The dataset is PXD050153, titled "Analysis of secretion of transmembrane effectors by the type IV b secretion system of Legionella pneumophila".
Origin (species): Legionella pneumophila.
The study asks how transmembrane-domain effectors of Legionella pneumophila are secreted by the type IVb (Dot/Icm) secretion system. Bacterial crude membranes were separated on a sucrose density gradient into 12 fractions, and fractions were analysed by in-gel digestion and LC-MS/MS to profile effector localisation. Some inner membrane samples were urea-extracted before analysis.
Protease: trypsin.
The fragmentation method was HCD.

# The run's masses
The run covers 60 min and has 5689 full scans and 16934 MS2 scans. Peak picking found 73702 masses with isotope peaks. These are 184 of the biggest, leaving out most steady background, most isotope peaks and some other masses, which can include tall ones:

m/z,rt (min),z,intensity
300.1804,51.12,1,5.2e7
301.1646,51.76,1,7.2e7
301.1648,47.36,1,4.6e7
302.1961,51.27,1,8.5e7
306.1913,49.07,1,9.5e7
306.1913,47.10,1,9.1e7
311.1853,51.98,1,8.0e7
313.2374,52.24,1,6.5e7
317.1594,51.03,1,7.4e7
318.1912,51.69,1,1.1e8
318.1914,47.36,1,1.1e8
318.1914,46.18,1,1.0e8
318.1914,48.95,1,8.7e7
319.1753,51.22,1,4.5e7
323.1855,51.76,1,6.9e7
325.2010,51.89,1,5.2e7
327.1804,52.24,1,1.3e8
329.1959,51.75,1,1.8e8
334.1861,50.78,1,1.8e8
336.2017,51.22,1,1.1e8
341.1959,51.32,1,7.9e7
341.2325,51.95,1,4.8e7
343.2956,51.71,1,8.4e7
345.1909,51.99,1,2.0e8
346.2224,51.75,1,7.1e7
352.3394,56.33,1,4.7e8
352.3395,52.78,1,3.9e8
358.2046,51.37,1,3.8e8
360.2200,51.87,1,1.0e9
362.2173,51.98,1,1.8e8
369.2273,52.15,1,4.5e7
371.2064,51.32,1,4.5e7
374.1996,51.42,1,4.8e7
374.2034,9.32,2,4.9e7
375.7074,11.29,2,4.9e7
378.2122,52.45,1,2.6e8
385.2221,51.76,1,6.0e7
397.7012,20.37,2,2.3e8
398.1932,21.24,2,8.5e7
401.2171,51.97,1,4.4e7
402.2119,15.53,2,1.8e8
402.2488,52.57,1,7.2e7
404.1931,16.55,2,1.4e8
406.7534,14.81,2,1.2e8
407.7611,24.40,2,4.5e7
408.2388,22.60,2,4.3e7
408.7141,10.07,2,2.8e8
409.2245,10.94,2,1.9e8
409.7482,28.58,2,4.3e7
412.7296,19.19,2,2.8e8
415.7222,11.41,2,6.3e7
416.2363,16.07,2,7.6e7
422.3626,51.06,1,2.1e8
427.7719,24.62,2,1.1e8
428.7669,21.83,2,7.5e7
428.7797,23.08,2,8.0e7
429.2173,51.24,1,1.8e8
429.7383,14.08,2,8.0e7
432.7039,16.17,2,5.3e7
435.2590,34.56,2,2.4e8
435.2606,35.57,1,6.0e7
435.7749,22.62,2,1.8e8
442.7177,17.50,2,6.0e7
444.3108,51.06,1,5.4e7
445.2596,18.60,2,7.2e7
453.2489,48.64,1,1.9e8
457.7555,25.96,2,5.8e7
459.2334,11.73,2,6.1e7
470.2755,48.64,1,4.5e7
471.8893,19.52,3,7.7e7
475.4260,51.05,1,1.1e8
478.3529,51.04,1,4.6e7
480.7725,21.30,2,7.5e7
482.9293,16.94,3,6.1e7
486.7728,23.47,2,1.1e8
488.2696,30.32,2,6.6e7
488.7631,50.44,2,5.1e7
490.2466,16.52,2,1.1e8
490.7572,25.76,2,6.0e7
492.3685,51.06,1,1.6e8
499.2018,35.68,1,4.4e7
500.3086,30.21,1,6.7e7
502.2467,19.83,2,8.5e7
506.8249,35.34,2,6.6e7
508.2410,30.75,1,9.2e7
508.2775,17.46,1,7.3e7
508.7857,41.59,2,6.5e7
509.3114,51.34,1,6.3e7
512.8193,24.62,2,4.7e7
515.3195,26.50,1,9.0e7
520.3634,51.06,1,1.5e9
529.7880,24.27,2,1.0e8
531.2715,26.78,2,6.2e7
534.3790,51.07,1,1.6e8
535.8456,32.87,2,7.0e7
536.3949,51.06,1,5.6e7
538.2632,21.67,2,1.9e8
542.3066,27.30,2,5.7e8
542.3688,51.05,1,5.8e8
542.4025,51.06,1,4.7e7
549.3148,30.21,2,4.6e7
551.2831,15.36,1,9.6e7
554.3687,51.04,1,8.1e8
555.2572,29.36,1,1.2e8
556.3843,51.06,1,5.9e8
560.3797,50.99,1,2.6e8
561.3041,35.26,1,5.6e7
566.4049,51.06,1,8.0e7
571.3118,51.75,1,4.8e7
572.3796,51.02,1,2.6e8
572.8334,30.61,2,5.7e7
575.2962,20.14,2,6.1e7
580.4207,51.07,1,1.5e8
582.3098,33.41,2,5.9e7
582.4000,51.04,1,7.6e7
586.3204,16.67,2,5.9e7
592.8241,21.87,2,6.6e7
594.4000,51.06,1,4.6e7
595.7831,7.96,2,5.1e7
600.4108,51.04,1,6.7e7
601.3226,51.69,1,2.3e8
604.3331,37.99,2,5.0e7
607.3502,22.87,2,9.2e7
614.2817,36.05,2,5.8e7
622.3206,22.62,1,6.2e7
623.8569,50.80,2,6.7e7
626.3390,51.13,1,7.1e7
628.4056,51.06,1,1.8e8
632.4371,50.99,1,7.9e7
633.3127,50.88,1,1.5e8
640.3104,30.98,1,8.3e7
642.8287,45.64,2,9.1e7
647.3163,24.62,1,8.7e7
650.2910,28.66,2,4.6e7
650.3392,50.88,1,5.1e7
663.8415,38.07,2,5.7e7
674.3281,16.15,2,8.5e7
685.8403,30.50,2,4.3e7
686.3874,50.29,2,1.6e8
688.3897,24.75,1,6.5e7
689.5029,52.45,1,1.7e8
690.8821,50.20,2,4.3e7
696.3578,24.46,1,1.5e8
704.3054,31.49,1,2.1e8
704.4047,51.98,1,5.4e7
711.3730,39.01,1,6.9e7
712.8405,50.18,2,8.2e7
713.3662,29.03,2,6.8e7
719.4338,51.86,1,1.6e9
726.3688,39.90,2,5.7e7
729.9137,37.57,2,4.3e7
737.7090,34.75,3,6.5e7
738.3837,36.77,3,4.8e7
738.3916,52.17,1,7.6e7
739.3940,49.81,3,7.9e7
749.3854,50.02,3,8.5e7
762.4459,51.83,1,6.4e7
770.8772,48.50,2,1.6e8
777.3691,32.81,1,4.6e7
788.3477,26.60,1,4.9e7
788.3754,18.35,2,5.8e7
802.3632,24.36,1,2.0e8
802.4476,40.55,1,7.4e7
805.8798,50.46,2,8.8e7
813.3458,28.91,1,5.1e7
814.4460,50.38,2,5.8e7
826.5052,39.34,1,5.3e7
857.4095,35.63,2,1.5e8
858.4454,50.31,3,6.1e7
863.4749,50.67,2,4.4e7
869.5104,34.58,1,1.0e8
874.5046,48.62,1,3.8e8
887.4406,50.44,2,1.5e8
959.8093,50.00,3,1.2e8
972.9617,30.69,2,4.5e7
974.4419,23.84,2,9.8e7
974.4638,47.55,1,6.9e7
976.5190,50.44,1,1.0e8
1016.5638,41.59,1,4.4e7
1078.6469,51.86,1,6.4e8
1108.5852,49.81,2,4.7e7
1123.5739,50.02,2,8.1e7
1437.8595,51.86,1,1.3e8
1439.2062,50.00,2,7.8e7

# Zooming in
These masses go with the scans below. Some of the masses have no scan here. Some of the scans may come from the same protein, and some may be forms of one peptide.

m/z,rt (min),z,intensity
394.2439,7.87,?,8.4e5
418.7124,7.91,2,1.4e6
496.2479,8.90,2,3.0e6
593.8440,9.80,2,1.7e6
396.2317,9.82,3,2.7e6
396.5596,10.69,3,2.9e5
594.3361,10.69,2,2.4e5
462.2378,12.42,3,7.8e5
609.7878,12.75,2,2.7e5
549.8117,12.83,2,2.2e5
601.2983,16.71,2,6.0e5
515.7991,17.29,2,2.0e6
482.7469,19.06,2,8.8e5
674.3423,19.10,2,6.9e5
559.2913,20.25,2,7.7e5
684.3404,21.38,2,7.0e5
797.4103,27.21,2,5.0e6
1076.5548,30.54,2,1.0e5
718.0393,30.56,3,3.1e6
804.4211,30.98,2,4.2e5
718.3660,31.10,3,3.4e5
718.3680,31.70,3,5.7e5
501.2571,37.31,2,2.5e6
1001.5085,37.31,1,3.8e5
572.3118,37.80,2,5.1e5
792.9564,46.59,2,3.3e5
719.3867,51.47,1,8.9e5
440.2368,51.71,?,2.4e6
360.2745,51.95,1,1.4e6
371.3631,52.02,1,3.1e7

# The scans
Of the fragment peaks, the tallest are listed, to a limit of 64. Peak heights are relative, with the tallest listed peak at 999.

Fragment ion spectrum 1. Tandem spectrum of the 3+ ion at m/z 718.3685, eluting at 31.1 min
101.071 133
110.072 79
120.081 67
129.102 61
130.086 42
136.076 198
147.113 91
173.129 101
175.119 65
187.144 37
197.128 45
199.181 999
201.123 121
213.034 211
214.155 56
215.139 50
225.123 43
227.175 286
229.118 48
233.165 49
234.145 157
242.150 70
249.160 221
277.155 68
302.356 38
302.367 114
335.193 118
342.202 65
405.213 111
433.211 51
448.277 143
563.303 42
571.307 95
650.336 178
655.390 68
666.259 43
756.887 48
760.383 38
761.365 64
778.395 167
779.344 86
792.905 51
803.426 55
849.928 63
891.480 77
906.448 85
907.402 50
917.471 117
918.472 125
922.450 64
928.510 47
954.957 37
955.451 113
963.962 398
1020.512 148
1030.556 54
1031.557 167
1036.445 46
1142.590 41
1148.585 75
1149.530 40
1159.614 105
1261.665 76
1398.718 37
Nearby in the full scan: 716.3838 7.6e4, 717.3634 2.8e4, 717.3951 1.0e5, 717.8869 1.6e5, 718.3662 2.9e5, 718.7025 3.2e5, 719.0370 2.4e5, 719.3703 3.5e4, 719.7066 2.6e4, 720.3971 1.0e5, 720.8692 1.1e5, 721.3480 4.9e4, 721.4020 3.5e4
Peak identities:
mz,ion
147.113,y1 +K
234.145,y2 +S
335.193,y3 +T
448.277,y4 +L
563.303,y5 +D
650.336,y6 +S
778.395,y7 +Q
891.480,y8 +I
1020.512,y9 +Q(deam)
1148.585,y10 +Q
1261.665,y11 +L
1398.718,y12 +H
756.887,y13++ +N
906.448,y16++ +NNA
963.962,y17++ +D
227.175,b2 +LL
342.202,b3 +D
129.102,y1-H2O
130.086,y1-NH3
760.383,y7-H2O
761.365,y7-NH3
954.957,y17-H2O++
955.451,y17-NH3++
199.181,a2
187.144,int. LT-CO
197.128,int. LT-H2O
201.123,int. LD-CO
214.155,int. LQ-CO
215.139,int. LT
229.118,int. LD
242.150,int. LQ
101.071,imm(Q)
110.072,imm(H)
Best hit: LLDNNANHLQQ(deam)IQSDLTSK
Estimated confidence: medium, 75%
Other candidates: LLDNNANHLQ(deam)QIQSDLTSK - very low, 25%
The doubt is over which residue is modified.
Source protein: Uroporphyrinogen-III C-methyltransferase (JBJ86_01185, A0AAN5PH27)

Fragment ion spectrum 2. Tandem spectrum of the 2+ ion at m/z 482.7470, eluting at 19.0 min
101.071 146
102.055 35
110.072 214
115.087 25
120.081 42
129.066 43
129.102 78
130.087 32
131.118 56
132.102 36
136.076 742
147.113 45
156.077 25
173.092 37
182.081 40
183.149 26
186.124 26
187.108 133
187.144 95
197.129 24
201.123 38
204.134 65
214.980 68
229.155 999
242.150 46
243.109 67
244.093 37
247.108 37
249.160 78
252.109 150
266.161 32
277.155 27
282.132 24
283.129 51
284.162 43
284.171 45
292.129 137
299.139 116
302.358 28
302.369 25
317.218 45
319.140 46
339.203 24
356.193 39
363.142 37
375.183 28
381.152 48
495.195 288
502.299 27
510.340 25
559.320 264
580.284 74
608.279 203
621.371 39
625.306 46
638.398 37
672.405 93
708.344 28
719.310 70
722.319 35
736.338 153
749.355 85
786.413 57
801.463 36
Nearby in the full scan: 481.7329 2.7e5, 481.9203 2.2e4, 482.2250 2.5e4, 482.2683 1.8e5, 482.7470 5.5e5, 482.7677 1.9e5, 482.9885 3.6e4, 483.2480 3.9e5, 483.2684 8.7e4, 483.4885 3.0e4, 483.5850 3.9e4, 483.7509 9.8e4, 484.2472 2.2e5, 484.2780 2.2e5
Peak identities:
mz,ion
132.102,y1 +L
229.155,y2 +P
252.109,b2 +HN
381.152,b3 +E
495.195,b4 +N
608.279,b5 +I
736.338,b6 +Q
339.203,y3-H2O
363.142,b3-H2O
719.310,b6-NH3
580.284,a5
708.344,a6
356.193,int. NIQ
101.071,imm(Q)
102.055,imm(E)
110.072,imm(H)
Best hit: HNENIQPL
Estimated confidence: high, 99%
Source protein: Uroporphyrinogen-III C-methyltransferase (JBJ86_01185, A0AAN5PH27)

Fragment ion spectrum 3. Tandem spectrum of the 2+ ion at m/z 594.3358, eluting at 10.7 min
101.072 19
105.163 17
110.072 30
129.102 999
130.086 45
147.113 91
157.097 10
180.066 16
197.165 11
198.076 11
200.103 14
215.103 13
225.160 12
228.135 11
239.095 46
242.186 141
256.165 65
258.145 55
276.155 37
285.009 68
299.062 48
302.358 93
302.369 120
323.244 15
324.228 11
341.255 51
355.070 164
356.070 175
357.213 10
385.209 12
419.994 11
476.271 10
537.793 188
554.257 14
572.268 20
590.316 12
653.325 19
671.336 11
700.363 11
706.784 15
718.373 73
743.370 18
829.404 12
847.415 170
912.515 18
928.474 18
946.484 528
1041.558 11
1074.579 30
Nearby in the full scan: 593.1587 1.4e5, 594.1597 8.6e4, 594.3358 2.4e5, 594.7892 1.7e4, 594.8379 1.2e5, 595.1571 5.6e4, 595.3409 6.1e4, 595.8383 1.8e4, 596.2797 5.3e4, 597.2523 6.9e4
Peak identities:
mz,ion
147.113,y1 +K
276.155,y2 +Q(deam)
476.271,y4 +TV
590.316,y5 +N
718.373,y6 +Q
847.415,y7 +E
946.484,y8 +V
1074.579,y9 +K
537.793,y9++
242.186,b2 +IK
341.255,b3 +V
912.515,b8
1041.558,b9 +Q(deam)
129.102,y1-H2O
130.086,y1-NH3
258.145,y2-H2O
357.213,y3-H2O
700.363,y6-H2O
829.404,y7-H2O
928.474,y8-H2O
225.160,b2-NH3
323.244,b3-H2O
324.228,b3-NH3
101.072,imm(Q)
Best hit: IKVEQNTVQ(deam)K
Estimated confidence: high, 99%
Source protein: Uroporphyrinogen-III C-methyltransferase (JBJ86_01185, A0AAN5PH27)

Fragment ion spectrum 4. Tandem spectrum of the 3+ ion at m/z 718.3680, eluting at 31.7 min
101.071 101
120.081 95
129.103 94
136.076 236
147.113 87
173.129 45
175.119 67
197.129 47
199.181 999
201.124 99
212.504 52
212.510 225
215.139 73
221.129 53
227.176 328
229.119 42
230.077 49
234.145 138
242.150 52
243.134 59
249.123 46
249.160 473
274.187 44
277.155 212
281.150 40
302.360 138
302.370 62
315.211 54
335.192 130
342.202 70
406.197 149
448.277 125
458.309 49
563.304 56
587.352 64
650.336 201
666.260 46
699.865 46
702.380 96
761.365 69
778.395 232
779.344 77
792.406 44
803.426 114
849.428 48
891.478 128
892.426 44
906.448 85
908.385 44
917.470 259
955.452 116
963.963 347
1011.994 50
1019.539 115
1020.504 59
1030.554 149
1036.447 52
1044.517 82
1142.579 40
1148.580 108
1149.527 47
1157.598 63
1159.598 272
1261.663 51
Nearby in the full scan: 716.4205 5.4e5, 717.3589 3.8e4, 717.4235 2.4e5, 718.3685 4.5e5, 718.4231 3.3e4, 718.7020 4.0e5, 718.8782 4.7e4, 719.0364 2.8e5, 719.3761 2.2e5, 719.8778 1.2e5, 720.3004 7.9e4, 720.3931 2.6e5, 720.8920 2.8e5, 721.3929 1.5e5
Peak identities:
mz,ion
147.113,y1 +K
234.145,y2 +S
335.192,y3 +T
448.277,y4 +L
563.304,y5 +D
650.336,y6 +S
778.395,y7 +Q
891.478,y8 +I
1019.539,y9 +Q
1148.580,y10 +Q(deam)
1261.663,y11 +L
699.865,y12++ +H
792.406,y14++ +AN
849.428,y15++ +N
906.448,y16++ +N
963.963,y17++ +D
1020.504,y18++ +L
227.176,b2 +LL
342.202,b3 +D
892.426,b8
129.103,y1-H2O
761.365,y7-NH3
955.452,y17-NH3++
1011.994,y18-NH3++
199.181,a2
197.129,int. LT-H2O
201.124,int. LD-CO
215.139,int. LT
229.119,int. LD
230.077,int. DN
242.150,int. QI
243.134,int. LQ(deam)
101.071,imm(Q)
Best hit: LLDNNANHLQ(deam)QIQSDLTSK
Estimated confidence: fairly high, 95%
Source protein: Uroporphyrinogen-III C-methyltransferase (JBJ86_01185, A0AAN5PH27)

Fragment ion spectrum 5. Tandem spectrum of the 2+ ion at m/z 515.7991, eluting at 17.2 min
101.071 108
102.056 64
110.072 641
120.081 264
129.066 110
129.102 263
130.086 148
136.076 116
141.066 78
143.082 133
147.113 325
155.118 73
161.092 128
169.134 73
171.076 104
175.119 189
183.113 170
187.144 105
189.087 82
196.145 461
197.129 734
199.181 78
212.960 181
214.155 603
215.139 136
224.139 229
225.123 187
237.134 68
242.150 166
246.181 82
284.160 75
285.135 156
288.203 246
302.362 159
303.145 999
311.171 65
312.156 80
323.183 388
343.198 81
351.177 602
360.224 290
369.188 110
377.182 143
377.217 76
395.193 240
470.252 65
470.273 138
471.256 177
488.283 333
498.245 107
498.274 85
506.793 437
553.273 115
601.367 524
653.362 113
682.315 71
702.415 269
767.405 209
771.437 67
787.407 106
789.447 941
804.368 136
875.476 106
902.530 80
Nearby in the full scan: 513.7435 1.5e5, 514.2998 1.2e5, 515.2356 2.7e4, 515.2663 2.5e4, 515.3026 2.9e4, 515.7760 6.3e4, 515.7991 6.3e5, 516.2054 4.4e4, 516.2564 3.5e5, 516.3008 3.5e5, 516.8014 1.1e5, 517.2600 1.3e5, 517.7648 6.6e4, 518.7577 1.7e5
Peak identities:
mz,ion
147.113,y1 +K
246.181,y2 +V
360.224,y3 +N
488.283,y4 +Q
601.367,y5 +L
702.415,y6 +T
789.447,y7 +S
902.530,y8 +L
242.150,b2 +QL
129.102,y1-H2O
130.086,y1-NH3
343.198,y3-NH3
470.273,y4-H2O
471.256,y4-NH3
771.437,y7-H2O
224.139,b2-H2O
225.123,b2-NH3
311.171,b3-H2O
312.156,b3-NH3
653.362,b6-H2O
767.405,b7-H2O
101.071,a1
214.155,a2
506.793,precursor-H2O++
Best hit: QLSTLQNVK
Estimated confidence: high, 99%
Source protein: Uroporphyrinogen-III C-methyltransferase (JBJ86_01185, A0AAN5PH27)

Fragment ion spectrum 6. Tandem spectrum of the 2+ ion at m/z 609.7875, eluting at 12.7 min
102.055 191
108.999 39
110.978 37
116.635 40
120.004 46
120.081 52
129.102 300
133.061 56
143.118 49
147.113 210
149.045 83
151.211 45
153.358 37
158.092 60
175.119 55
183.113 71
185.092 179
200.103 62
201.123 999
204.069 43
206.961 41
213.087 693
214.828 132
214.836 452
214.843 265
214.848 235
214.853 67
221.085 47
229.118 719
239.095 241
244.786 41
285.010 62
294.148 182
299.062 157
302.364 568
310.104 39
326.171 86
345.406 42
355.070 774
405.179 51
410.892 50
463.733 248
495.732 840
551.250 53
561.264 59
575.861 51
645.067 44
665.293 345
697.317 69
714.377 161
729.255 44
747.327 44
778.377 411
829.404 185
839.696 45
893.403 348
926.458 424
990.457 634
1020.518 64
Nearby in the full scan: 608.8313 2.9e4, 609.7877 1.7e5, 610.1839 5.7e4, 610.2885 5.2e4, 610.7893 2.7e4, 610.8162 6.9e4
Peak identities:
mz,ion
147.113,y1 +K
294.148,y2 +M(ox)
551.250,y4 +QQ(deam)
665.293,y5 +N
778.377,y6 +I
893.403,y7 +D
990.457,y8 +P
495.732,y8++
229.118,b2 +VE
326.171,b3 +P
129.102,y1-H2O
405.179,y3-H2O
714.377,y6-CH4SO
829.404,y7-CH4SO
926.458,y8-CH4SO
463.733,y8-CH4SO++
201.123,a2
185.092,int. PD-CO
213.087,int. PD
697.317,int. PDINQQ(deam)
102.055,imm(E)
Best hit: VEPDINQQ(deam)M(ox)K
Estimated confidence: low, 55%
Other candidates: VEPDINQ(deam)QM(ox)K - low, 40%
The doubt is over which residue is modified.
Source protein: Uroporphyrinogen-III C-methyltransferase (JBJ86_01185, A0AAN5PH27)

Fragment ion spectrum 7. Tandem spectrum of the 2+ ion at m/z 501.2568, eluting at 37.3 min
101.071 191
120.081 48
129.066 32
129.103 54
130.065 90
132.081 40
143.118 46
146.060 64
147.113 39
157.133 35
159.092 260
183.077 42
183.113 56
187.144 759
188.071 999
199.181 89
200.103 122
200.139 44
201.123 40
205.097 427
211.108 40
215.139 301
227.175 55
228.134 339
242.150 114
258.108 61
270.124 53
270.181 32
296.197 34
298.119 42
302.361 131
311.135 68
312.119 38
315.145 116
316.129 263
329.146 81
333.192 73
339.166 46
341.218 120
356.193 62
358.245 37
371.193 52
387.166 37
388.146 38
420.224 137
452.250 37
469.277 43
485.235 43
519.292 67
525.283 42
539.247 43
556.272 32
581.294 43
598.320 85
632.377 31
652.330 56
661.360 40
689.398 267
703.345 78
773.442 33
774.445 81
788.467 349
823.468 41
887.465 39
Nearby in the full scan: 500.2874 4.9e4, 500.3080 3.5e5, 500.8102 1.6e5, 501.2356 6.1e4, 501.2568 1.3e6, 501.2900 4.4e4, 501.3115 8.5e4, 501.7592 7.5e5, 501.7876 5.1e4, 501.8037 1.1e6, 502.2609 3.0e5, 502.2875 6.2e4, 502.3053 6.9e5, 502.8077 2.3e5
Peak identities:
mz,ion
205.097,y1 +W
228.134,b2 +LN
341.218,b3 +L
469.277,b4 +Q
598.320,b5 +E
315.145,y2-H2O
316.129,y2-NH3
387.166,y3-NH3
211.108,b2-NH3
452.250,b4-NH3
581.294,b5-NH3
652.330,b6-NH3
200.139,a2
311.135,int. QEA-H2O
329.146,int. QEA
356.193,int. NLQ
371.193,int. LQE
485.235,int. NLQE
101.071,imm(Q)
159.092,imm(W)
Best hit: LNLQEAQW
Estimated confidence: high, 98%
Source protein: Uroporphyrinogen-III C-methyltransferase (JBJ86_01185, A0AAN5PH27)

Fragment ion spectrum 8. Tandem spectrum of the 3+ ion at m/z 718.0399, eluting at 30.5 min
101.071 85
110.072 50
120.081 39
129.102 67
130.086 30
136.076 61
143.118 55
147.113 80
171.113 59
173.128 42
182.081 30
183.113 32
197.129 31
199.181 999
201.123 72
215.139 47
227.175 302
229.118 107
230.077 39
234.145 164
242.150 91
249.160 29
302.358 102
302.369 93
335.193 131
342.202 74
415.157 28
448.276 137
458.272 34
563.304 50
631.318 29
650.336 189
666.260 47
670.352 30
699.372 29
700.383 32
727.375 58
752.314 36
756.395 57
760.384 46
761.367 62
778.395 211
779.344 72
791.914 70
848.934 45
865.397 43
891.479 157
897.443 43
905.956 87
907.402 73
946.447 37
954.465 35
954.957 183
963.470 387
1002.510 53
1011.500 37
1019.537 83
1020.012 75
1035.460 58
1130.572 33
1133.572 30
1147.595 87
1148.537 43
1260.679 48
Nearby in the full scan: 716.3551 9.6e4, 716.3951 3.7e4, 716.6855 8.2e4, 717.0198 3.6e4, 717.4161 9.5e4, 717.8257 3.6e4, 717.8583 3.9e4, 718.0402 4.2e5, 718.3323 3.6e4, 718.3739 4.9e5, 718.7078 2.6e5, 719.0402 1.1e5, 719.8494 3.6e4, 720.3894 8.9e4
Compared with scan 4, this peptide measures about 0.98 Da lighter. Recurring here: scan 4's y2, y3, y4, y5, y6, y7, y8 and y9. Moved by the same mass, divided by the ion's charge: scan 4's y10 to 1147.595, y11 to 1260.679, y12++ to 699.372, y14++ to 791.914, y15++ to 848.934.
Peak identities:
mz,ion
147.113,y1 +K
234.145,y2 +S
335.193,y3 +T
448.276,y4 +L
563.304,y5 +D
650.336,y6 +S
778.395,y7 +Q
891.479,y8 +I
1019.537,y9 +Q
1147.595,y10 +Q
1260.679,y11 +L
699.372,y12++ +H
756.395,y13++ +N
791.914,y14++ +A
848.934,y15++ +N
905.956,y16++ +N
963.470,y17++ +D
1020.012,y18++ +L
227.175,b2 +LL
342.202,b3 +D
1133.572,b10
631.318,b11++ +Q
129.102,y1-H2O
130.086,y1-NH3
760.384,y7-H2O
761.367,y7-NH3
1002.510,y9-NH3
1130.572,y10-NH3
897.443,y16-NH3++
954.465,y17-H2O++
954.957,y17-NH3++
1011.500,y18-NH3++
199.181,a2
197.129,int. LT-H2O
201.123,int. LD-CO
215.139,int. LT
229.118,int. LD
230.077,int. DN
242.150,int. LQ
415.157,int. DNNA
101.071,imm(Q)
110.072,imm(H)
Best hit: LLDNNANHLQQIQSDLTSK
Estimated confidence: high, 99%
Source protein: Uroporphyrinogen-III C-methyltransferase (JBJ86_01185, A0AAN5PH27)

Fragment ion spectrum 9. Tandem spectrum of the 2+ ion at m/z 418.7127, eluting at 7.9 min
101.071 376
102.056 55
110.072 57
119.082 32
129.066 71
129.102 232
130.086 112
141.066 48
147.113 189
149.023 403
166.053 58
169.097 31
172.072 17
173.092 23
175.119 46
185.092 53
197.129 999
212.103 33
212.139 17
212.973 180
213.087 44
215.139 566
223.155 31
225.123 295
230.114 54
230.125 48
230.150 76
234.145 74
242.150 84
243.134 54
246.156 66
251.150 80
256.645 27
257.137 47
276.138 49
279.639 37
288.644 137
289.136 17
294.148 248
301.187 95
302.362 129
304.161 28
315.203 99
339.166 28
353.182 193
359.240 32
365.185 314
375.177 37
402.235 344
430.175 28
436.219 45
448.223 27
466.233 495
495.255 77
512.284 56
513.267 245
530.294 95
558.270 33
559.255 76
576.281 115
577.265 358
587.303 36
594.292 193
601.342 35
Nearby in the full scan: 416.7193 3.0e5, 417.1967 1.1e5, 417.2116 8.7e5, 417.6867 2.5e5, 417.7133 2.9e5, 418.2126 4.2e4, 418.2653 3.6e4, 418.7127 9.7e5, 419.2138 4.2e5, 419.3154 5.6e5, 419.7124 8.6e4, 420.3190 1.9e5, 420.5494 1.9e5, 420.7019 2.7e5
Peak identities:
mz,ion
147.113,y1 +K
294.148,y2 +M(ox)
365.185,y3 +A
466.233,y4 +T
594.292,y5 +Q
243.134,b2 +EL
129.102,y1-H2O
130.086,y1-NH3
230.150,y2-CH4SO
276.138,y2-H2O
301.187,y3-CH4SO
402.235,y4-CH4SO
448.223,y4-H2O
530.294,y5-CH4SO
576.281,y5-H2O
577.265,y5-NH3
288.644,y5-H2O++
289.136,y5-NH3++
225.123,b2-H2O
353.182,b3-H2O
102.056,a1
215.139,a2
173.092,int. TA
212.103,int. QT-H2O
230.114,int. QT
242.150,int. LQ
101.071,imm(Q)
Best hit: ELQTAM(ox)K
Estimated confidence: high, 99%
Source protein: Uroporphyrinogen-III C-methyltransferase (JBJ86_01185, A0AAN5PH27)

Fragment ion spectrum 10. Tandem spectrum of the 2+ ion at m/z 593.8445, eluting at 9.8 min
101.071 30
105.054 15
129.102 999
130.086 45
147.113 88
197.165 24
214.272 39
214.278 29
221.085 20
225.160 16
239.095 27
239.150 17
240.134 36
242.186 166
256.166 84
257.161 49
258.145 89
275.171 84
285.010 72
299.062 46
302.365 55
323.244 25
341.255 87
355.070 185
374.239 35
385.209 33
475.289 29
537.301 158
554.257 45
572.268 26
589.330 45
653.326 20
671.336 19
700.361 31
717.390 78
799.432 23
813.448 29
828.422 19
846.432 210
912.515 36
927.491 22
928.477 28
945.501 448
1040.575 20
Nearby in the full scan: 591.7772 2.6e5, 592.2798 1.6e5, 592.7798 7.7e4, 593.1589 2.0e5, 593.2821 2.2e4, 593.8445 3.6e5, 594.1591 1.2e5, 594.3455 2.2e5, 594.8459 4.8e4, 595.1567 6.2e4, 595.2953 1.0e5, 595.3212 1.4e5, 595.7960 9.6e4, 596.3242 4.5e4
Compared with scan 3, the neutral mass is about 0.98 Da lighter. Recurring here: scan 3's b2, b3, b8 and y1. Moved by the same mass: that scan's b9 to 1040.575, y2 to 275.171, y4 to 475.289, y5 to 589.330, y6 to 717.390.
Peak identities:
mz,ion
147.113,y1 +K
275.171,y2 +Q
374.239,y3 +V
475.289,y4 +T
589.330,y5 +N
717.390,y6 +Q
846.432,y7 +E
945.501,y8 +V
537.301,y9++ +K
242.186,b2 +IK
341.255,b3 +V
813.448,b7
912.515,b8 +V
1040.575,b9 +Q
129.102,y1-H2O
130.086,y1-NH3
257.161,y2-H2O
258.145,y2-NH3
700.361,y6-NH3
828.422,y7-H2O
927.491,y8-H2O
928.477,y8-NH3
225.160,b2-NH3
323.244,b3-H2O
101.071,imm(Q)
Best hit: IKVEQNTVQK
Estimated confidence: high, 99%
Source protein: Uroporphyrinogen-III C-methyltransferase (JBJ86_01185, A0AAN5PH27)

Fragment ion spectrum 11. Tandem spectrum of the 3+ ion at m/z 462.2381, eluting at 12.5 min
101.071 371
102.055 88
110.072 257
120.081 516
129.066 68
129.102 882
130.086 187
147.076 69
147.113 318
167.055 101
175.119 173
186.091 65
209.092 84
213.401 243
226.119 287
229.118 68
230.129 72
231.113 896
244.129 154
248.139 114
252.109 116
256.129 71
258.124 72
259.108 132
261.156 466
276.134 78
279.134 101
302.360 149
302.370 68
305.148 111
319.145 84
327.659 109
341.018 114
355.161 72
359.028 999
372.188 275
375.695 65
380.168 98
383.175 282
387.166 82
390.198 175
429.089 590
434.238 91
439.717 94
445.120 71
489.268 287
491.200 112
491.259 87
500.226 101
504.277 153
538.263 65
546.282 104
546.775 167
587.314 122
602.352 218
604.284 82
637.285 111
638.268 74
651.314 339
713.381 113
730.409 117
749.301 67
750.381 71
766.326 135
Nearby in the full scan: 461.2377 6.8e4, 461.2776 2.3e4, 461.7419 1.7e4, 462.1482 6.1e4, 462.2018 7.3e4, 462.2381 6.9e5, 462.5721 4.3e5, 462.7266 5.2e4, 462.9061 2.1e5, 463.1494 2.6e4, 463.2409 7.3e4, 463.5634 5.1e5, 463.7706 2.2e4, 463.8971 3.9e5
Peak identities:
mz,ion
147.113,y1 +K
261.156,y2 +N
390.198,y3 +E
489.268,y4 +V
602.352,y5 +L
730.409,y6 +Q
434.238,y7++ +H
491.259,y8++ +N
276.134,b2 +QF
129.102,y1-H2O
130.086,y1-NH3
244.129,y2-NH3
372.188,y3-H2O
713.381,y6-NH3
546.282,y9-H2O++
546.775,y9-NH3++
258.124,b2-H2O
259.108,b2-NH3
387.166,b3-NH3
500.226,b4-H2O
637.285,b5-H2O
638.268,b5-NH3
319.145,b5-H2O++
766.326,b6-NH3
383.175,b6-H2O++
439.717,b7-H2O++
101.071,a1
248.139,a2
229.118,int. VE
252.109,int. NH
380.168,int. QNH
102.055,imm(E)
110.072,imm(H)
120.081,imm(F)
Best hit: QFQNHQLVENK
Estimated confidence: high, 99%
Source protein: Uroporphyrinogen-III C-methyltransferase (JBJ86_01185, A0AAN5PH27)

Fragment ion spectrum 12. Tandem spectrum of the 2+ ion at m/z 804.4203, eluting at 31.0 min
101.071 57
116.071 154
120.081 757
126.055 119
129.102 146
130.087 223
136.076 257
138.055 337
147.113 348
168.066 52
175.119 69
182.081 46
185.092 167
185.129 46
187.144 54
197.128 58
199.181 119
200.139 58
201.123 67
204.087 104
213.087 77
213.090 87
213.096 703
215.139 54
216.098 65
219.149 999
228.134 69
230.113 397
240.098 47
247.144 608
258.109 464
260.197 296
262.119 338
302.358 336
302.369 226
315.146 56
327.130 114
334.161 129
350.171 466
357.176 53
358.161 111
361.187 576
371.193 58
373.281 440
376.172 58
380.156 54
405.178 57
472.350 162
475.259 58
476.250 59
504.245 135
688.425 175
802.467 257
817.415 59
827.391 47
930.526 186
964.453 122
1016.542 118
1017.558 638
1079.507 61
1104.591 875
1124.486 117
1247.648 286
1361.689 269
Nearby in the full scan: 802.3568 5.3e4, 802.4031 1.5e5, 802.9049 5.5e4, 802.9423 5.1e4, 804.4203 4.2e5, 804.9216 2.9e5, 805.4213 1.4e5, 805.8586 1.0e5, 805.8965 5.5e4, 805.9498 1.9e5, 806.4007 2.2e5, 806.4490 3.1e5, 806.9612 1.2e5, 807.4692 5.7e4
Peak identities:
mz,ion
147.113,y1 +K
260.197,y2 +I
373.281,y3 +L
472.350,y4 +V
688.425,y6 +TD
802.467,y7 +N
930.526,y8 +Q
1017.558,y9 +S
1104.591,y10 +S
1247.648,y11 +E(me)
1361.689,y12 +N
247.144,b2 +VF
361.187,b3 +N
504.245,b4 +E(me)
129.102,y1-H2O
130.087,y1-NH3
219.149,a2
476.250,a4
216.098,int. SQ
230.113,int. NE(me)-CO
240.098,int. NE(me)-H2O
258.109,int. NE(me)
262.119,int. FN
405.178,int. FNE(me)
101.071,imm(Q)
120.081,imm(F)
Best hit: VFNE(me)SSQNTDVLIK
Estimated confidence: fairly high, 90%
Source protein: Uroporphyrinogen-III C-methyltransferase (JBJ86_01185, A0AAN5PH27)

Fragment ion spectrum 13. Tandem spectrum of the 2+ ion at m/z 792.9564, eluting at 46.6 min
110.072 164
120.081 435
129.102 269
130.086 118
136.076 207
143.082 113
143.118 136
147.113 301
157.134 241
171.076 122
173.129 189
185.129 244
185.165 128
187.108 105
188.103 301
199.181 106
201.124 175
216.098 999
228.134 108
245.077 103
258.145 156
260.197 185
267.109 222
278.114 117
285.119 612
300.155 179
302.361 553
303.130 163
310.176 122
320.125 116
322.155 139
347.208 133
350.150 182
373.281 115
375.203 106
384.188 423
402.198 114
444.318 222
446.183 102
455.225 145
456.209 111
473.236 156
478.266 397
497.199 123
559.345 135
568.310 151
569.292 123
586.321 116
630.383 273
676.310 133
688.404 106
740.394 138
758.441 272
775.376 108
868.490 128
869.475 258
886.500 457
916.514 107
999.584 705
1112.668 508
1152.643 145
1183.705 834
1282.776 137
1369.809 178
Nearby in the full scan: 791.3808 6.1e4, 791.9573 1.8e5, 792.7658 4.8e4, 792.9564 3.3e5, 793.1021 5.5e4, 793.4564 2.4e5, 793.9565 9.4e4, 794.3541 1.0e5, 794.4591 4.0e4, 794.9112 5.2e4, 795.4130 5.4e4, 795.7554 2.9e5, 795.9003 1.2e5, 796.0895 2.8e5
Peak identities:
mz,ion
147.113,y1 +K
260.197,y2 +L
373.281,y3 +L
444.318,y4 +A
559.345,y5 +D
630.383,y6 +A
758.441,y7 +Q
886.500,y8 +Q
999.584,y9 +L
1112.668,y10 +L
1183.705,y11 +A
1282.776,y12 +V
1369.809,y13 +S
216.098,b2 +NT
303.130,b3 +S
402.198,b4 +V
473.236,b5 +A
586.321,b6 +L
129.102,y1-H2O
130.086,y1-NH3
868.490,y8-H2O
869.475,y8-NH3
285.119,b3-H2O
384.188,b4-H2O
455.225,b5-H2O
456.209,b5-NH3
568.310,b6-H2O
569.292,b6-NH3
188.103,a2
157.134,int. AL-CO
185.129,int. AL
187.108,int. SV
258.145,int. SVA
300.155,int. DAL
Best hit: NTSVALLQQADALLK
Estimated confidence: high, 99%
Source protein: Uroporphyrinogen-III C-methyltransferase (JBJ86_01185, A0AAN5PH27)

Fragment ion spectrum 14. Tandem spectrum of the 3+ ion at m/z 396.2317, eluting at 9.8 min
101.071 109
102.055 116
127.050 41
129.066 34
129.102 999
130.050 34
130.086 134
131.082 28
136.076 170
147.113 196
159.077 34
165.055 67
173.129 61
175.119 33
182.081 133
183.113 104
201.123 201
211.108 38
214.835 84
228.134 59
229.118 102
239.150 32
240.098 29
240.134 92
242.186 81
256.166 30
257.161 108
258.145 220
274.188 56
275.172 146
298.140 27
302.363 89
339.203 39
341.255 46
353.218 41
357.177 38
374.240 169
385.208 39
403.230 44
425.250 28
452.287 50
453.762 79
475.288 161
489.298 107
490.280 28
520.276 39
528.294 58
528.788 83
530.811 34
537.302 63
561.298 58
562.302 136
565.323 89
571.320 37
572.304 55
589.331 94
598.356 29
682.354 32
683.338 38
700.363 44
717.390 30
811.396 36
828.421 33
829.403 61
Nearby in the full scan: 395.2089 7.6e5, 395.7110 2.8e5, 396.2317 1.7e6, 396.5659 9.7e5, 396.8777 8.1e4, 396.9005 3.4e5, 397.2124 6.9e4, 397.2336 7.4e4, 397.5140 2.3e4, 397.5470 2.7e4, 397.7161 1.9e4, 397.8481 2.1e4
The same neutral mass as scan 10, at another charge and at about the same time. Shared peaks include scan 10's b3, y1, y2, y3, y4, y5, y6 and y9++.
Peak identities:
mz,ion
147.113,y1 +K
275.172,y2 +Q
374.240,y3 +V
475.288,y4 +T
589.331,y5 +N
717.390,y6 +Q
537.302,y9++ +KVE
242.186,b2 +IK
341.255,b3 +V
598.356,b5 +EQ
129.102,y1-H2O
130.086,y1-NH3
257.161,y2-H2O
258.145,y2-NH3
571.320,y5-H2O
572.304,y5-NH3
700.363,y6-NH3
828.421,y7-H2O
829.403,y7-NH3
528.294,y9-H2O++
528.788,y9-NH3++
452.287,b4-H2O
357.177,int. VEQ
101.071,imm(Q)
102.055,imm(E)
Best hit: IKVEQNTVQK
Estimated confidence: high, 99%
Source protein: Uroporphyrinogen-III C-methyltransferase (JBJ86_01185, A0AAN5PH27)

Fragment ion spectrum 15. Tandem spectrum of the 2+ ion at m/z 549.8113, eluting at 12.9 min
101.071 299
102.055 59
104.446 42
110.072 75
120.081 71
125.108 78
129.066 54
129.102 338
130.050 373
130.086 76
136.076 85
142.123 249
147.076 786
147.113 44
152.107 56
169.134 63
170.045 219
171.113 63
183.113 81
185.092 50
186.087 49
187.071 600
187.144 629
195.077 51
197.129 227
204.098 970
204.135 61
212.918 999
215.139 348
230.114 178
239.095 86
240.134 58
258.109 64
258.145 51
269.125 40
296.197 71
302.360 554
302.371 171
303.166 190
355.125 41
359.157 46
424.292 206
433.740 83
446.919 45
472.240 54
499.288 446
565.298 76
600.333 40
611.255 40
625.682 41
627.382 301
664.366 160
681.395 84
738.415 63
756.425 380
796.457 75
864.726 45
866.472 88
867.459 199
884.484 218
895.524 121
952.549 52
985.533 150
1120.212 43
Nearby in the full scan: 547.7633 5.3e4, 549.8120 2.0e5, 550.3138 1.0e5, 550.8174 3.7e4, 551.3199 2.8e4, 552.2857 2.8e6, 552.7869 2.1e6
Peak identities:
mz,ion
147.076,y1 +Q
204.098,y2 +G
303.166,y3 +V
499.288,y5 +PV
627.382,y6 +K
756.425,y7 +E
884.484,y8 +Q
985.533,y9 +T
215.139,b2 +LT
472.240,b4 +QE
600.333,b5 +K
796.457,b7 +PV
895.524,b8 +V
952.549,b9 +G
129.066,y1-H2O
130.050,y1-NH3
186.087,y2-H2O
187.071,y2-NH3
738.415,y7-H2O
866.472,y8-H2O
867.459,y8-NH3
433.740,y8-H2O++
197.129,b2-H2O
187.144,a2
230.114,int. TQ
240.134,int. EK-H2O
258.109,int. QE
258.145,int. EK
296.197,int. PVV
359.157,int. TQE
424.292,int. KPVV
101.071,imm(Q)
102.055,imm(E)
Best hit: LTQEKPVVGQ
Estimated confidence: high, 99%
Source protein: Uroporphyrinogen-III C-methyltransferase (JBJ86_01185, A0AAN5PH27)

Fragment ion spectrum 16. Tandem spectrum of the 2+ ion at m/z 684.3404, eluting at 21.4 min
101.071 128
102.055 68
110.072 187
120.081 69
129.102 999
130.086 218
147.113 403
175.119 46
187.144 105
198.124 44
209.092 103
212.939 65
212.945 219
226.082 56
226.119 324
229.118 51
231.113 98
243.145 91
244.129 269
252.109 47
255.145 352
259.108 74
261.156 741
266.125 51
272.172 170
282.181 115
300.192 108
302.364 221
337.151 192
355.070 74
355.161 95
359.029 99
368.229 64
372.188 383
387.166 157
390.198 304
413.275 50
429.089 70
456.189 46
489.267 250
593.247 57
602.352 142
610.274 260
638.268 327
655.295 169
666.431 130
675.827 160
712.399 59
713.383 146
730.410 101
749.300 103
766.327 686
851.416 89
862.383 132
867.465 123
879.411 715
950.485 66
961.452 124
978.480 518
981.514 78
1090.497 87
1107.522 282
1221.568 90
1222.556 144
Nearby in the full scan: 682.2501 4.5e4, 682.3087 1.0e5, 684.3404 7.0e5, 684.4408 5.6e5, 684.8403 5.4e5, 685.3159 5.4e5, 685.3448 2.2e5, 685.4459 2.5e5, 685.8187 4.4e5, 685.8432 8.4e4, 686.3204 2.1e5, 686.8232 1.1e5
Compared with scan 11, the neutral mass is about 17.03 Da lighter. Shared peaks include scan 11's y1, y2, y3, y4, y5 and y6. Shifted by that mass: that scan's b2 to 259.108.
Peak identities:
mz,ion
147.113,y1 +K
261.156,y2 +N
390.198,y3 +E
489.267,y4 +V
602.352,y5 +L
730.410,y6 +Q
867.465,y7 +H
981.514,y8 +N
259.108,b2 +(pyro)-QF
387.166,b3 +Q
638.268,b5 +NH
766.327,b6 +Q
879.411,b7 +L
978.480,b8 +V
1107.522,b9 +E
1221.568,b10 +N
129.102,y1-H2O
130.086,y1-NH3
243.145,y2-H2O
244.129,y2-NH3
372.188,y3-H2O
712.399,y6-H2O
713.383,y6-NH3
749.300,b6-NH3
862.383,b7-NH3
961.452,b8-NH3
1090.497,b9-NH3
231.113,a2
610.274,a5
851.416,a7
950.485,a8
675.827,precursor-NH3++
229.118,int. VE
252.109,int. NH
266.125,int. HQ
101.071,imm(Q)
102.055,imm(E)
110.072,imm(H)
120.081,imm(F)
Best hit: (pyro)-QFQNHQLVENK
Estimated confidence: high, 99%
Source protein: Uroporphyrinogen-III C-methyltransferase (JBJ86_01185, A0AAN5PH27)

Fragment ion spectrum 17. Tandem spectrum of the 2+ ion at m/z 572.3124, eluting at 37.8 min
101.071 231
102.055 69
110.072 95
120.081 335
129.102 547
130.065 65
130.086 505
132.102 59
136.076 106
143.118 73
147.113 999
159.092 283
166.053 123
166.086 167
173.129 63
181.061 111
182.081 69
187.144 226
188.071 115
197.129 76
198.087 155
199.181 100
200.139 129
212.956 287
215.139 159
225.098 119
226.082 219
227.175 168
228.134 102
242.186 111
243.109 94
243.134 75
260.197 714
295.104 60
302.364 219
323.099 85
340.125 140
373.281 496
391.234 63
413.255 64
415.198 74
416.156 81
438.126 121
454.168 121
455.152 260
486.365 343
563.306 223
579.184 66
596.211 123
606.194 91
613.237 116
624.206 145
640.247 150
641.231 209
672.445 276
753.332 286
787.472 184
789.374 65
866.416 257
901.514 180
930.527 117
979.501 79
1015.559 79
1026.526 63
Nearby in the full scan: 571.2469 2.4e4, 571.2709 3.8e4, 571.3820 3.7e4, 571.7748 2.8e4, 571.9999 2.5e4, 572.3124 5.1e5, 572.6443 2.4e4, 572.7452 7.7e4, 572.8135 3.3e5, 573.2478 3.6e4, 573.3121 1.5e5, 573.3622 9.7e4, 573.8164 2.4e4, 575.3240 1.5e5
Peak identities:
mz,ion
147.113,y1 +K
260.197,y2 +L
373.281,y3 +L
486.365,y4 +L
672.445,y5 +W
787.472,y6 +D
901.514,y7 +N
1015.559,y8 +N
243.109,b2 +QN
129.102,y1-H2O
130.086,y1-NH3
242.186,y2-H2O
225.098,b2-H2O
226.082,b2-NH3
340.125,b3-NH3
454.168,b4-H2O
455.152,b4-NH3
640.247,b5-H2O
641.231,b5-NH3
753.332,b6-H2O
866.416,b7-H2O
979.501,b8-H2O
101.071,a1
563.306,precursor-H2O++
199.181,int. LL-CO
227.175,int. LL
413.255,int. WLL
415.198,int. DWL
416.156,int. NDW
159.092,imm(W)
Best hit: QNNDWLLLK
Estimated confidence: high, 99%
Source protein: Uroporphyrinogen-III C-methyltransferase (JBJ86_01185, A0AAN5PH27)

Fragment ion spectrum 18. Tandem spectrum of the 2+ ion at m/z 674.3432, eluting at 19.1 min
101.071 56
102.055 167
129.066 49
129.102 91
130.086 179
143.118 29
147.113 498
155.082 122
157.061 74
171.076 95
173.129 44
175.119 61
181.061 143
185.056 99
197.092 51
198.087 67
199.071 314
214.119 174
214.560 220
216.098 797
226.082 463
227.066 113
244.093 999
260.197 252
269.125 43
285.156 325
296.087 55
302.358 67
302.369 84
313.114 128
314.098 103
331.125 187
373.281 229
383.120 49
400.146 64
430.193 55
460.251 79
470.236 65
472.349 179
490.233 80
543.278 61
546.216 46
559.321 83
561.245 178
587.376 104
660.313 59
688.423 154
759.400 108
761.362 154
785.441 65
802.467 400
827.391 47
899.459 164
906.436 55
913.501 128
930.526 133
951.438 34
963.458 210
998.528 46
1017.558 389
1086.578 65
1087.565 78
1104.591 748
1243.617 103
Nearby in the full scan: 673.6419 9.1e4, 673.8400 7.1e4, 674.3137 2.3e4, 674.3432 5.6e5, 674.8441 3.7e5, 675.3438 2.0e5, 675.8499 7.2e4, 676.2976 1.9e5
Compared with scan 12, the neutral mass is about 260.15 Da lighter. The peaks in common include that scan's y2, y3, y4, y6, y7, y8, y9 and y10. Moved by the same mass: scan 12's b4 to 244.093 (b2 here).
Peak identities:
mz,ion
147.113,y1 +K
260.197,y2 +I
373.281,y3 +L
472.349,y4 +V
587.376,y5 +D
688.423,y6 +T
802.467,y7 +N
930.526,y8 +Q
1017.558,y9 +S
1104.591,y10 +S
244.093,b2 +NE
331.125,b3 +S
546.216,b5 +SQ
129.102,y1-H2O
130.086,y1-NH3
785.441,y7-NH3
913.501,y8-NH3
1086.578,y10-H2O
1087.565,y10-NH3
226.082,b2-H2O
227.066,b2-NH3
313.114,b3-H2O
314.098,b3-NH3
400.146,b4-H2O
216.098,a2
430.193,int. NTDV
101.071,imm(Q)
102.055,imm(E)
Best hit: NESSQNTDVLIK
Estimated confidence: high, 99%
Source protein: Uroporphyrinogen-III C-methyltransferase (JBJ86_01185, A0AAN5PH27)

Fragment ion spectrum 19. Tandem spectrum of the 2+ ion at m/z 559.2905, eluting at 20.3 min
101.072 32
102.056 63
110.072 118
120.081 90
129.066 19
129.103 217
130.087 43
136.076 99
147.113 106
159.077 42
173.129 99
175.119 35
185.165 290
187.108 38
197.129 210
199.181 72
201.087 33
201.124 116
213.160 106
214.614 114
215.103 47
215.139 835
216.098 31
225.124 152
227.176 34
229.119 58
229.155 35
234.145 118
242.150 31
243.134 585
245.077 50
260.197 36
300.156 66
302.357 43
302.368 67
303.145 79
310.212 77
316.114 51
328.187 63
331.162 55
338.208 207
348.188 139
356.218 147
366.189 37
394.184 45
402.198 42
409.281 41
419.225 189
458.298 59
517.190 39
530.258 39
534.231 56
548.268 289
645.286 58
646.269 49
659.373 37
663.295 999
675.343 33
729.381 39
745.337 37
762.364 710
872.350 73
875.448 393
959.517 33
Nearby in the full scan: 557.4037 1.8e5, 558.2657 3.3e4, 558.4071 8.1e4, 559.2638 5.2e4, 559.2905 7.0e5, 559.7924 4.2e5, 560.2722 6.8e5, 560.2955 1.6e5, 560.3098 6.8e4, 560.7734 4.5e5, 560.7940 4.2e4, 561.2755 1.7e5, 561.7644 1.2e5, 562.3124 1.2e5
Peak identities:
mz,ion
147.113,y1 +K
234.145,y2 +S
348.188,y3 +N
419.225,y4 +A
548.268,y5 +Q(deam)
663.295,y6 +D
762.364,y7 +V
875.448,y8 +L
243.134,b2 +EL
356.218,b3 +L
129.103,y1-H2O
130.087,y1-NH3
331.162,y3-NH3
402.198,y4-NH3
530.258,y5-H2O
645.286,y6-H2O
646.269,y6-NH3
745.337,y7-NH3
225.124,b2-H2O
338.208,b3-H2O
102.056,a1
215.139,a2
185.165,int. LV-CO
187.108,int. VD-CO
199.181,int. LL-CO
201.087,int. Q(deam)A
213.160,int. LV
215.103,int. VD
227.176,int. LL
245.077,int. DQ(deam)
316.114,int. DQ(deam)A
328.187,int. LVD
Best hit: ELLVDQ(deam)ANSK
Estimated confidence: high, 99%
Source protein: Uroporphyrinogen-III C-methyltransferase (JBJ86_01185, A0AAN5PH27)

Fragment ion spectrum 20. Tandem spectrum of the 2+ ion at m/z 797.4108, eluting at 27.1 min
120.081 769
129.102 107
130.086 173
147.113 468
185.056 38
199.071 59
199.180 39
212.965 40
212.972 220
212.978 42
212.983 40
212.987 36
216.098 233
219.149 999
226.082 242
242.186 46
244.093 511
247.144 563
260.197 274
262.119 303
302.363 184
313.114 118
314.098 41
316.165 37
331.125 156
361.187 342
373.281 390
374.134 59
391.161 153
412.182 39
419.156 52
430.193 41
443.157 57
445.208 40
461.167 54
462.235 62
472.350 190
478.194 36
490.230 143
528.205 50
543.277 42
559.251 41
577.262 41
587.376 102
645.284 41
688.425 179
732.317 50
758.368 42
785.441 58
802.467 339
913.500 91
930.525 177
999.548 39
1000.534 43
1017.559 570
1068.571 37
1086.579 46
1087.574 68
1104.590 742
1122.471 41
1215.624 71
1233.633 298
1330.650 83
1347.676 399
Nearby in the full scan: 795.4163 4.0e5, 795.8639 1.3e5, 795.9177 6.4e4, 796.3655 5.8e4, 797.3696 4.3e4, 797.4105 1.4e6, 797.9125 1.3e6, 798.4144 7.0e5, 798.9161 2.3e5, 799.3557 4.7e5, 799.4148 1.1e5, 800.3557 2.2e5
Against scan 12, this peptide measures about 14.02 Da lighter. Recurring here: that scan's y2, y3, y4, y6, y7, y8, y9 and y10. Shifted by that mass: scan 12's b4 to 490.230, y11 to 1233.633, y12 to 1347.676.
Peak identities:
mz,ion
147.113,y1 +K
260.197,y2 +I
373.281,y3 +L
472.350,y4 +V
587.376,y5 +D
688.425,y6 +T
802.467,y7 +N
930.525,y8 +Q
1017.559,y9 +S
1104.590,y10 +S
1233.633,y11 +E
1347.676,y12 +N
247.144,b2 +VF
361.187,b3 +N
490.230,b4 +E
577.262,b5 +S
1122.471,b10
129.102,y1-H2O
130.086,y1-NH3
242.186,y2-H2O
785.441,y7-NH3
913.500,y8-NH3
999.548,y9-H2O
1000.534,y9-NH3
1086.579,y10-H2O
1215.624,y11-H2O
1330.650,y12-NH3
559.251,b5-H2O
219.149,a2
462.235,a4
216.098,int. SQ
226.082,int. NE-H2O
244.093,int. NE
262.119,int. FN
313.114,int. NES-H2O
331.125,int. NES
391.161,int. FNE
430.193,int. NTDV
478.194,int. FNES
120.081,imm(F)
Best hit: VFNESSQNTDVLIK
Estimated confidence: high, 99%
Source protein: Uroporphyrinogen-III C-methyltransferase (JBJ86_01185, A0AAN5PH27)

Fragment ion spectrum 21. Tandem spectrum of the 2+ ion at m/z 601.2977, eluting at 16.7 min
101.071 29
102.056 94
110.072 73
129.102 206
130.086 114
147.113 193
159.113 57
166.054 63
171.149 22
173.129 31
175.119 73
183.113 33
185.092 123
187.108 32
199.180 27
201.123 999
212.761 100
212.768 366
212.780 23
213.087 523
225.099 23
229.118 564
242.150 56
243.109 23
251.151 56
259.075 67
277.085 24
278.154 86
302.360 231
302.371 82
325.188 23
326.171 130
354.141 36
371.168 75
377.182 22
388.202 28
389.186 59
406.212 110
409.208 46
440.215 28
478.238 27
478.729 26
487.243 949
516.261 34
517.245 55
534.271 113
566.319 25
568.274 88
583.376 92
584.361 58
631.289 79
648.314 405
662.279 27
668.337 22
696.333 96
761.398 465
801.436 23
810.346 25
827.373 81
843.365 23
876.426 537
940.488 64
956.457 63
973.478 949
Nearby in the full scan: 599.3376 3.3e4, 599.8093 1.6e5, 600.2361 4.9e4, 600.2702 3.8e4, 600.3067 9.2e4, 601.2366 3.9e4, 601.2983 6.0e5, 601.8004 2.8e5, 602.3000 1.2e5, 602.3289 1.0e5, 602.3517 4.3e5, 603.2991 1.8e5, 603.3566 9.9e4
Peak identities:
mz,ion
147.113,y1 +K
278.154,y2 +M
406.212,y3 +Q
534.271,y4 +Q
648.314,y5 +N
761.398,y6 +I
876.426,y7 +D
973.478,y8 +P
487.243,y8++
229.118,b2 +VE
326.171,b3 +P
129.102,y1-H2O
130.086,y1-NH3
388.202,y3-H2O
389.186,y3-NH3
516.261,y4-H2O
517.245,y4-NH3
631.289,y5-NH3
956.457,y8-NH3
478.238,y8-H2O++
478.729,y8-NH3++
201.123,a2
185.092,int. PD-CO
213.087,int. PD
243.109,int. NQ
371.168,int. NQQ
440.215,int. PDIN
568.274,int. PDINQ
696.333,int. PDINQQ
101.071,imm(Q)
102.056,imm(E)
Best hit: VEPDINQQMK
Estimated confidence: high, 99%
Source protein: Uroporphyrinogen-III C-methyltransferase (JBJ86_01185, A0AAN5PH27)

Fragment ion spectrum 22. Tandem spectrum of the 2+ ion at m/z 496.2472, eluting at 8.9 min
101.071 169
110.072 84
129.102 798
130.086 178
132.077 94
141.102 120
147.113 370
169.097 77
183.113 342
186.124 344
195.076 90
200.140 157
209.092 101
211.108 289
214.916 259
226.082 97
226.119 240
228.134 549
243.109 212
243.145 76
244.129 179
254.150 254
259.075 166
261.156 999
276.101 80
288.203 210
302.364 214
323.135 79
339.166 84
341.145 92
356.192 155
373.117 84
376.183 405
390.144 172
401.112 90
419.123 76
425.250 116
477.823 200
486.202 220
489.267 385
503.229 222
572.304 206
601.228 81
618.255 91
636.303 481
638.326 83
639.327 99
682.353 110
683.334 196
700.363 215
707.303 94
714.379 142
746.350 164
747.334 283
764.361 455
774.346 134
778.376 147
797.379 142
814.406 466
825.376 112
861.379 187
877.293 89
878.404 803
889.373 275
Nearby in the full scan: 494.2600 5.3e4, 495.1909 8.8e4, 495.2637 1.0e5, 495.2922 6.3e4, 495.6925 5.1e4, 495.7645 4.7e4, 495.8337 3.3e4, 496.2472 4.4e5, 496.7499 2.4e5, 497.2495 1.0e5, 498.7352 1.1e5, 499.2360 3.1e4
Peak identities:
mz,ion
147.113,y1 +K
261.156,y2 +N
376.183,y3 +D
489.267,y4 +I
636.303,y5 +M(ox)
764.361,y6 +Q
878.404,y7 +N
228.134,b2 +IN
356.192,b3 +Q
503.229,b4 +M(ox)
129.102,y1-H2O
130.086,y1-NH3
243.145,y2-H2O
244.129,y2-NH3
572.304,y5-CH4SO
700.363,y6-CH4SO
746.350,y6-H2O
747.334,y6-NH3
814.406,y7-CH4SO
861.379,y7-NH3
211.108,b2-NH3
339.166,b3-NH3
486.202,b4-NH3
200.140,a2
243.109,int. NQ
276.101,int. QM(ox)
390.144,int. NQM(ox)
101.071,imm(Q)
Best hit: INQM(ox)IDNK
Estimated confidence: high, 99%
Source protein: Uroporphyrinogen-III C-methyltransferase (JBJ86_01185, A0AAN5PH27)

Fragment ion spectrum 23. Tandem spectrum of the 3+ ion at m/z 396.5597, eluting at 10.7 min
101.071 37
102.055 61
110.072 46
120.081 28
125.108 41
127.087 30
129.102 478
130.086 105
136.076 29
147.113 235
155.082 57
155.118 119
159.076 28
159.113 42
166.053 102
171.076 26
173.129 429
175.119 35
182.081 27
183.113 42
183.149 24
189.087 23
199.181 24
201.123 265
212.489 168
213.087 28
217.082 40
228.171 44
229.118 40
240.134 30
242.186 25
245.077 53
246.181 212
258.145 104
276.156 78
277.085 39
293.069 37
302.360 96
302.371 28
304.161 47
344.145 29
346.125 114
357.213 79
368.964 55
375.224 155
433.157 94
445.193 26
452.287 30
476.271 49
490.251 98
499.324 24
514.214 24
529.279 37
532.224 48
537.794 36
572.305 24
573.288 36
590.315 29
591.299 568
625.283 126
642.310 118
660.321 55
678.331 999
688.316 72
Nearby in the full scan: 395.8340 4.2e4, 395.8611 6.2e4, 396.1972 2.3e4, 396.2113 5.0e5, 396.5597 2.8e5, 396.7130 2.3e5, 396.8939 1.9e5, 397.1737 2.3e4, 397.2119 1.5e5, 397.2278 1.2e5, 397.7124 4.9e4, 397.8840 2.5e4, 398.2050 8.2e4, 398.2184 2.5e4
The same neutral mass as scan 3, at another charge and at about the same time. Recurring here: scan 3's b2, y1, y2, y4, y5 and y9++.
Peak identities:
mz,ion
147.113,y1 +K
276.156,y2 +Q(deam)
375.224,y3 +V
476.271,y4 +T
590.315,y5 +N
537.794,y9++
242.186,b2 +IK
129.102,y1-H2O
130.086,y1-NH3
258.145,y2-H2O
357.213,y3-H2O
572.305,y5-H2O
573.288,y5-NH3
529.279,y9-NH3++
452.287,b4-H2O
101.071,imm(Q)
102.055,imm(E)
Best hit: IKVEQNTVQ(deam)K
Estimated confidence: fairly high, 90%
Source protein: Uroporphyrinogen-III C-methyltransferase (JBJ86_01185, A0AAN5PH27)

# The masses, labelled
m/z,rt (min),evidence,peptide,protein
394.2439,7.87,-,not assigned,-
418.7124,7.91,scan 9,ELQTAM(ox)K,Uroporphyrinogen-III C-methyltransferase (A0AAN5PH27)
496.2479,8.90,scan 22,INQM(ox)IDNK,Uroporphyrinogen-III C-methyltransferase (A0AAN5PH27)
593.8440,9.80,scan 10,IKVEQNTVQK,Uroporphyrinogen-III C-methyltransferase (A0AAN5PH27)
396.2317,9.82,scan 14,IKVEQNTVQK,Uroporphyrinogen-III C-methyltransferase (A0AAN5PH27)
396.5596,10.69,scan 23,IKVEQNTVQ(deam)K,Uroporphyrinogen-III C-methyltransferase (A0AAN5PH27)
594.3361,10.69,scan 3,IKVEQNTVQ(deam)K,Uroporphyrinogen-III C-methyltransferase (A0AAN5PH27)
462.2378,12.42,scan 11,QFQNHQLVENK,Uroporphyrinogen-III C-methyltransferase (A0AAN5PH27)
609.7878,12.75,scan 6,VEPDINQQ(deam)M(ox)K (site uncertain),Uroporphyrinogen-III C-methyltransferase (A0AAN5PH27)
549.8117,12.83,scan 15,LTQEKPVVGQ,Uroporphyrinogen-III C-methyltransferase (A0AAN5PH27)
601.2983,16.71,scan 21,VEPDINQQMK,Uroporphyrinogen-III C-methyltransferase (A0AAN5PH27)
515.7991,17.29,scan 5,QLSTLQNVK,Uroporphyrinogen-III C-methyltransferase (A0AAN5PH27)
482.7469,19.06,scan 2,HNENIQPL,Uroporphyrinogen-III C-methyltransferase (A0AAN5PH27)
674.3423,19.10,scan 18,NESSQNTDVLIK,Uroporphyrinogen-III C-methyltransferase (A0AAN5PH27)
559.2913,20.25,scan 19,ELLVDQ(deam)ANSK,Uroporphyrinogen-III C-methyltransferase (A0AAN5PH27)
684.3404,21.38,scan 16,(pyro)-QFQNHQLVENK,Uroporphyrinogen-III C-methyltransferase (A0AAN5PH27)
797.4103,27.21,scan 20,VFNESSQNTDVLIK,Uroporphyrinogen-III C-methyltransferase (A0AAN5PH27)
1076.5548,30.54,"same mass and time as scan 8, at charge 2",LLDNNANHLQQIQSDLTSK,Uroporphyrinogen-III C-methyltransferase (A0AAN5PH27)
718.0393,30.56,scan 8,LLDNNANHLQQIQSDLTSK,Uroporphyrinogen-III C-methyltransferase (A0AAN5PH27)
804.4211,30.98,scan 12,VFNE(me)SSQNTDVLIK,Uroporphyrinogen-III C-methyltransferase (A0AAN5PH27)
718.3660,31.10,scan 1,LLDNNANHLQQ(deam)IQSDLTSK (site uncertain),Uroporphyrinogen-III C-methyltransferase (A0AAN5PH27)
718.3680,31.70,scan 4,LLDNNANHLQ(deam)QIQSDLTSK,Uroporphyrinogen-III C-methyltransferase (A0AAN5PH27)
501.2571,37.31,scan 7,LNLQEAQW,Uroporphyrinogen-III C-methyltransferase (A0AAN5PH27)
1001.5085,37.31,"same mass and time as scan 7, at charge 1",LNLQEAQW,Uroporphyrinogen-III C-methyltransferase (A0AAN5PH27)
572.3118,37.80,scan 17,QNNDWLLLK,Uroporphyrinogen-III C-methyltransferase (A0AAN5PH27)
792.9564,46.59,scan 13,NTSVALLQQADALLK,Uroporphyrinogen-III C-methyltransferase (A0AAN5PH27)
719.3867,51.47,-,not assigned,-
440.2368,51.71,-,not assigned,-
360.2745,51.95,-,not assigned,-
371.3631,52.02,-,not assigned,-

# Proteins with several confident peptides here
- Scans 1, 2, 3, 4, 5, 6, 7, 8, 9, 10, 11, 12, 13, 14, 15, 16, 17, 18, 19, 20, 21, 22 and 23: 15 peptides of Uroporphyrinogen-III C-methyltransferase (JBJ86_01185, A0AAN5PH27). These scans cover residues 20-29, 65-75, 84-112, 119-125, 130-138, 157-171, 263-270, 285-292, 316-348 and 353-370 of its 374 residues.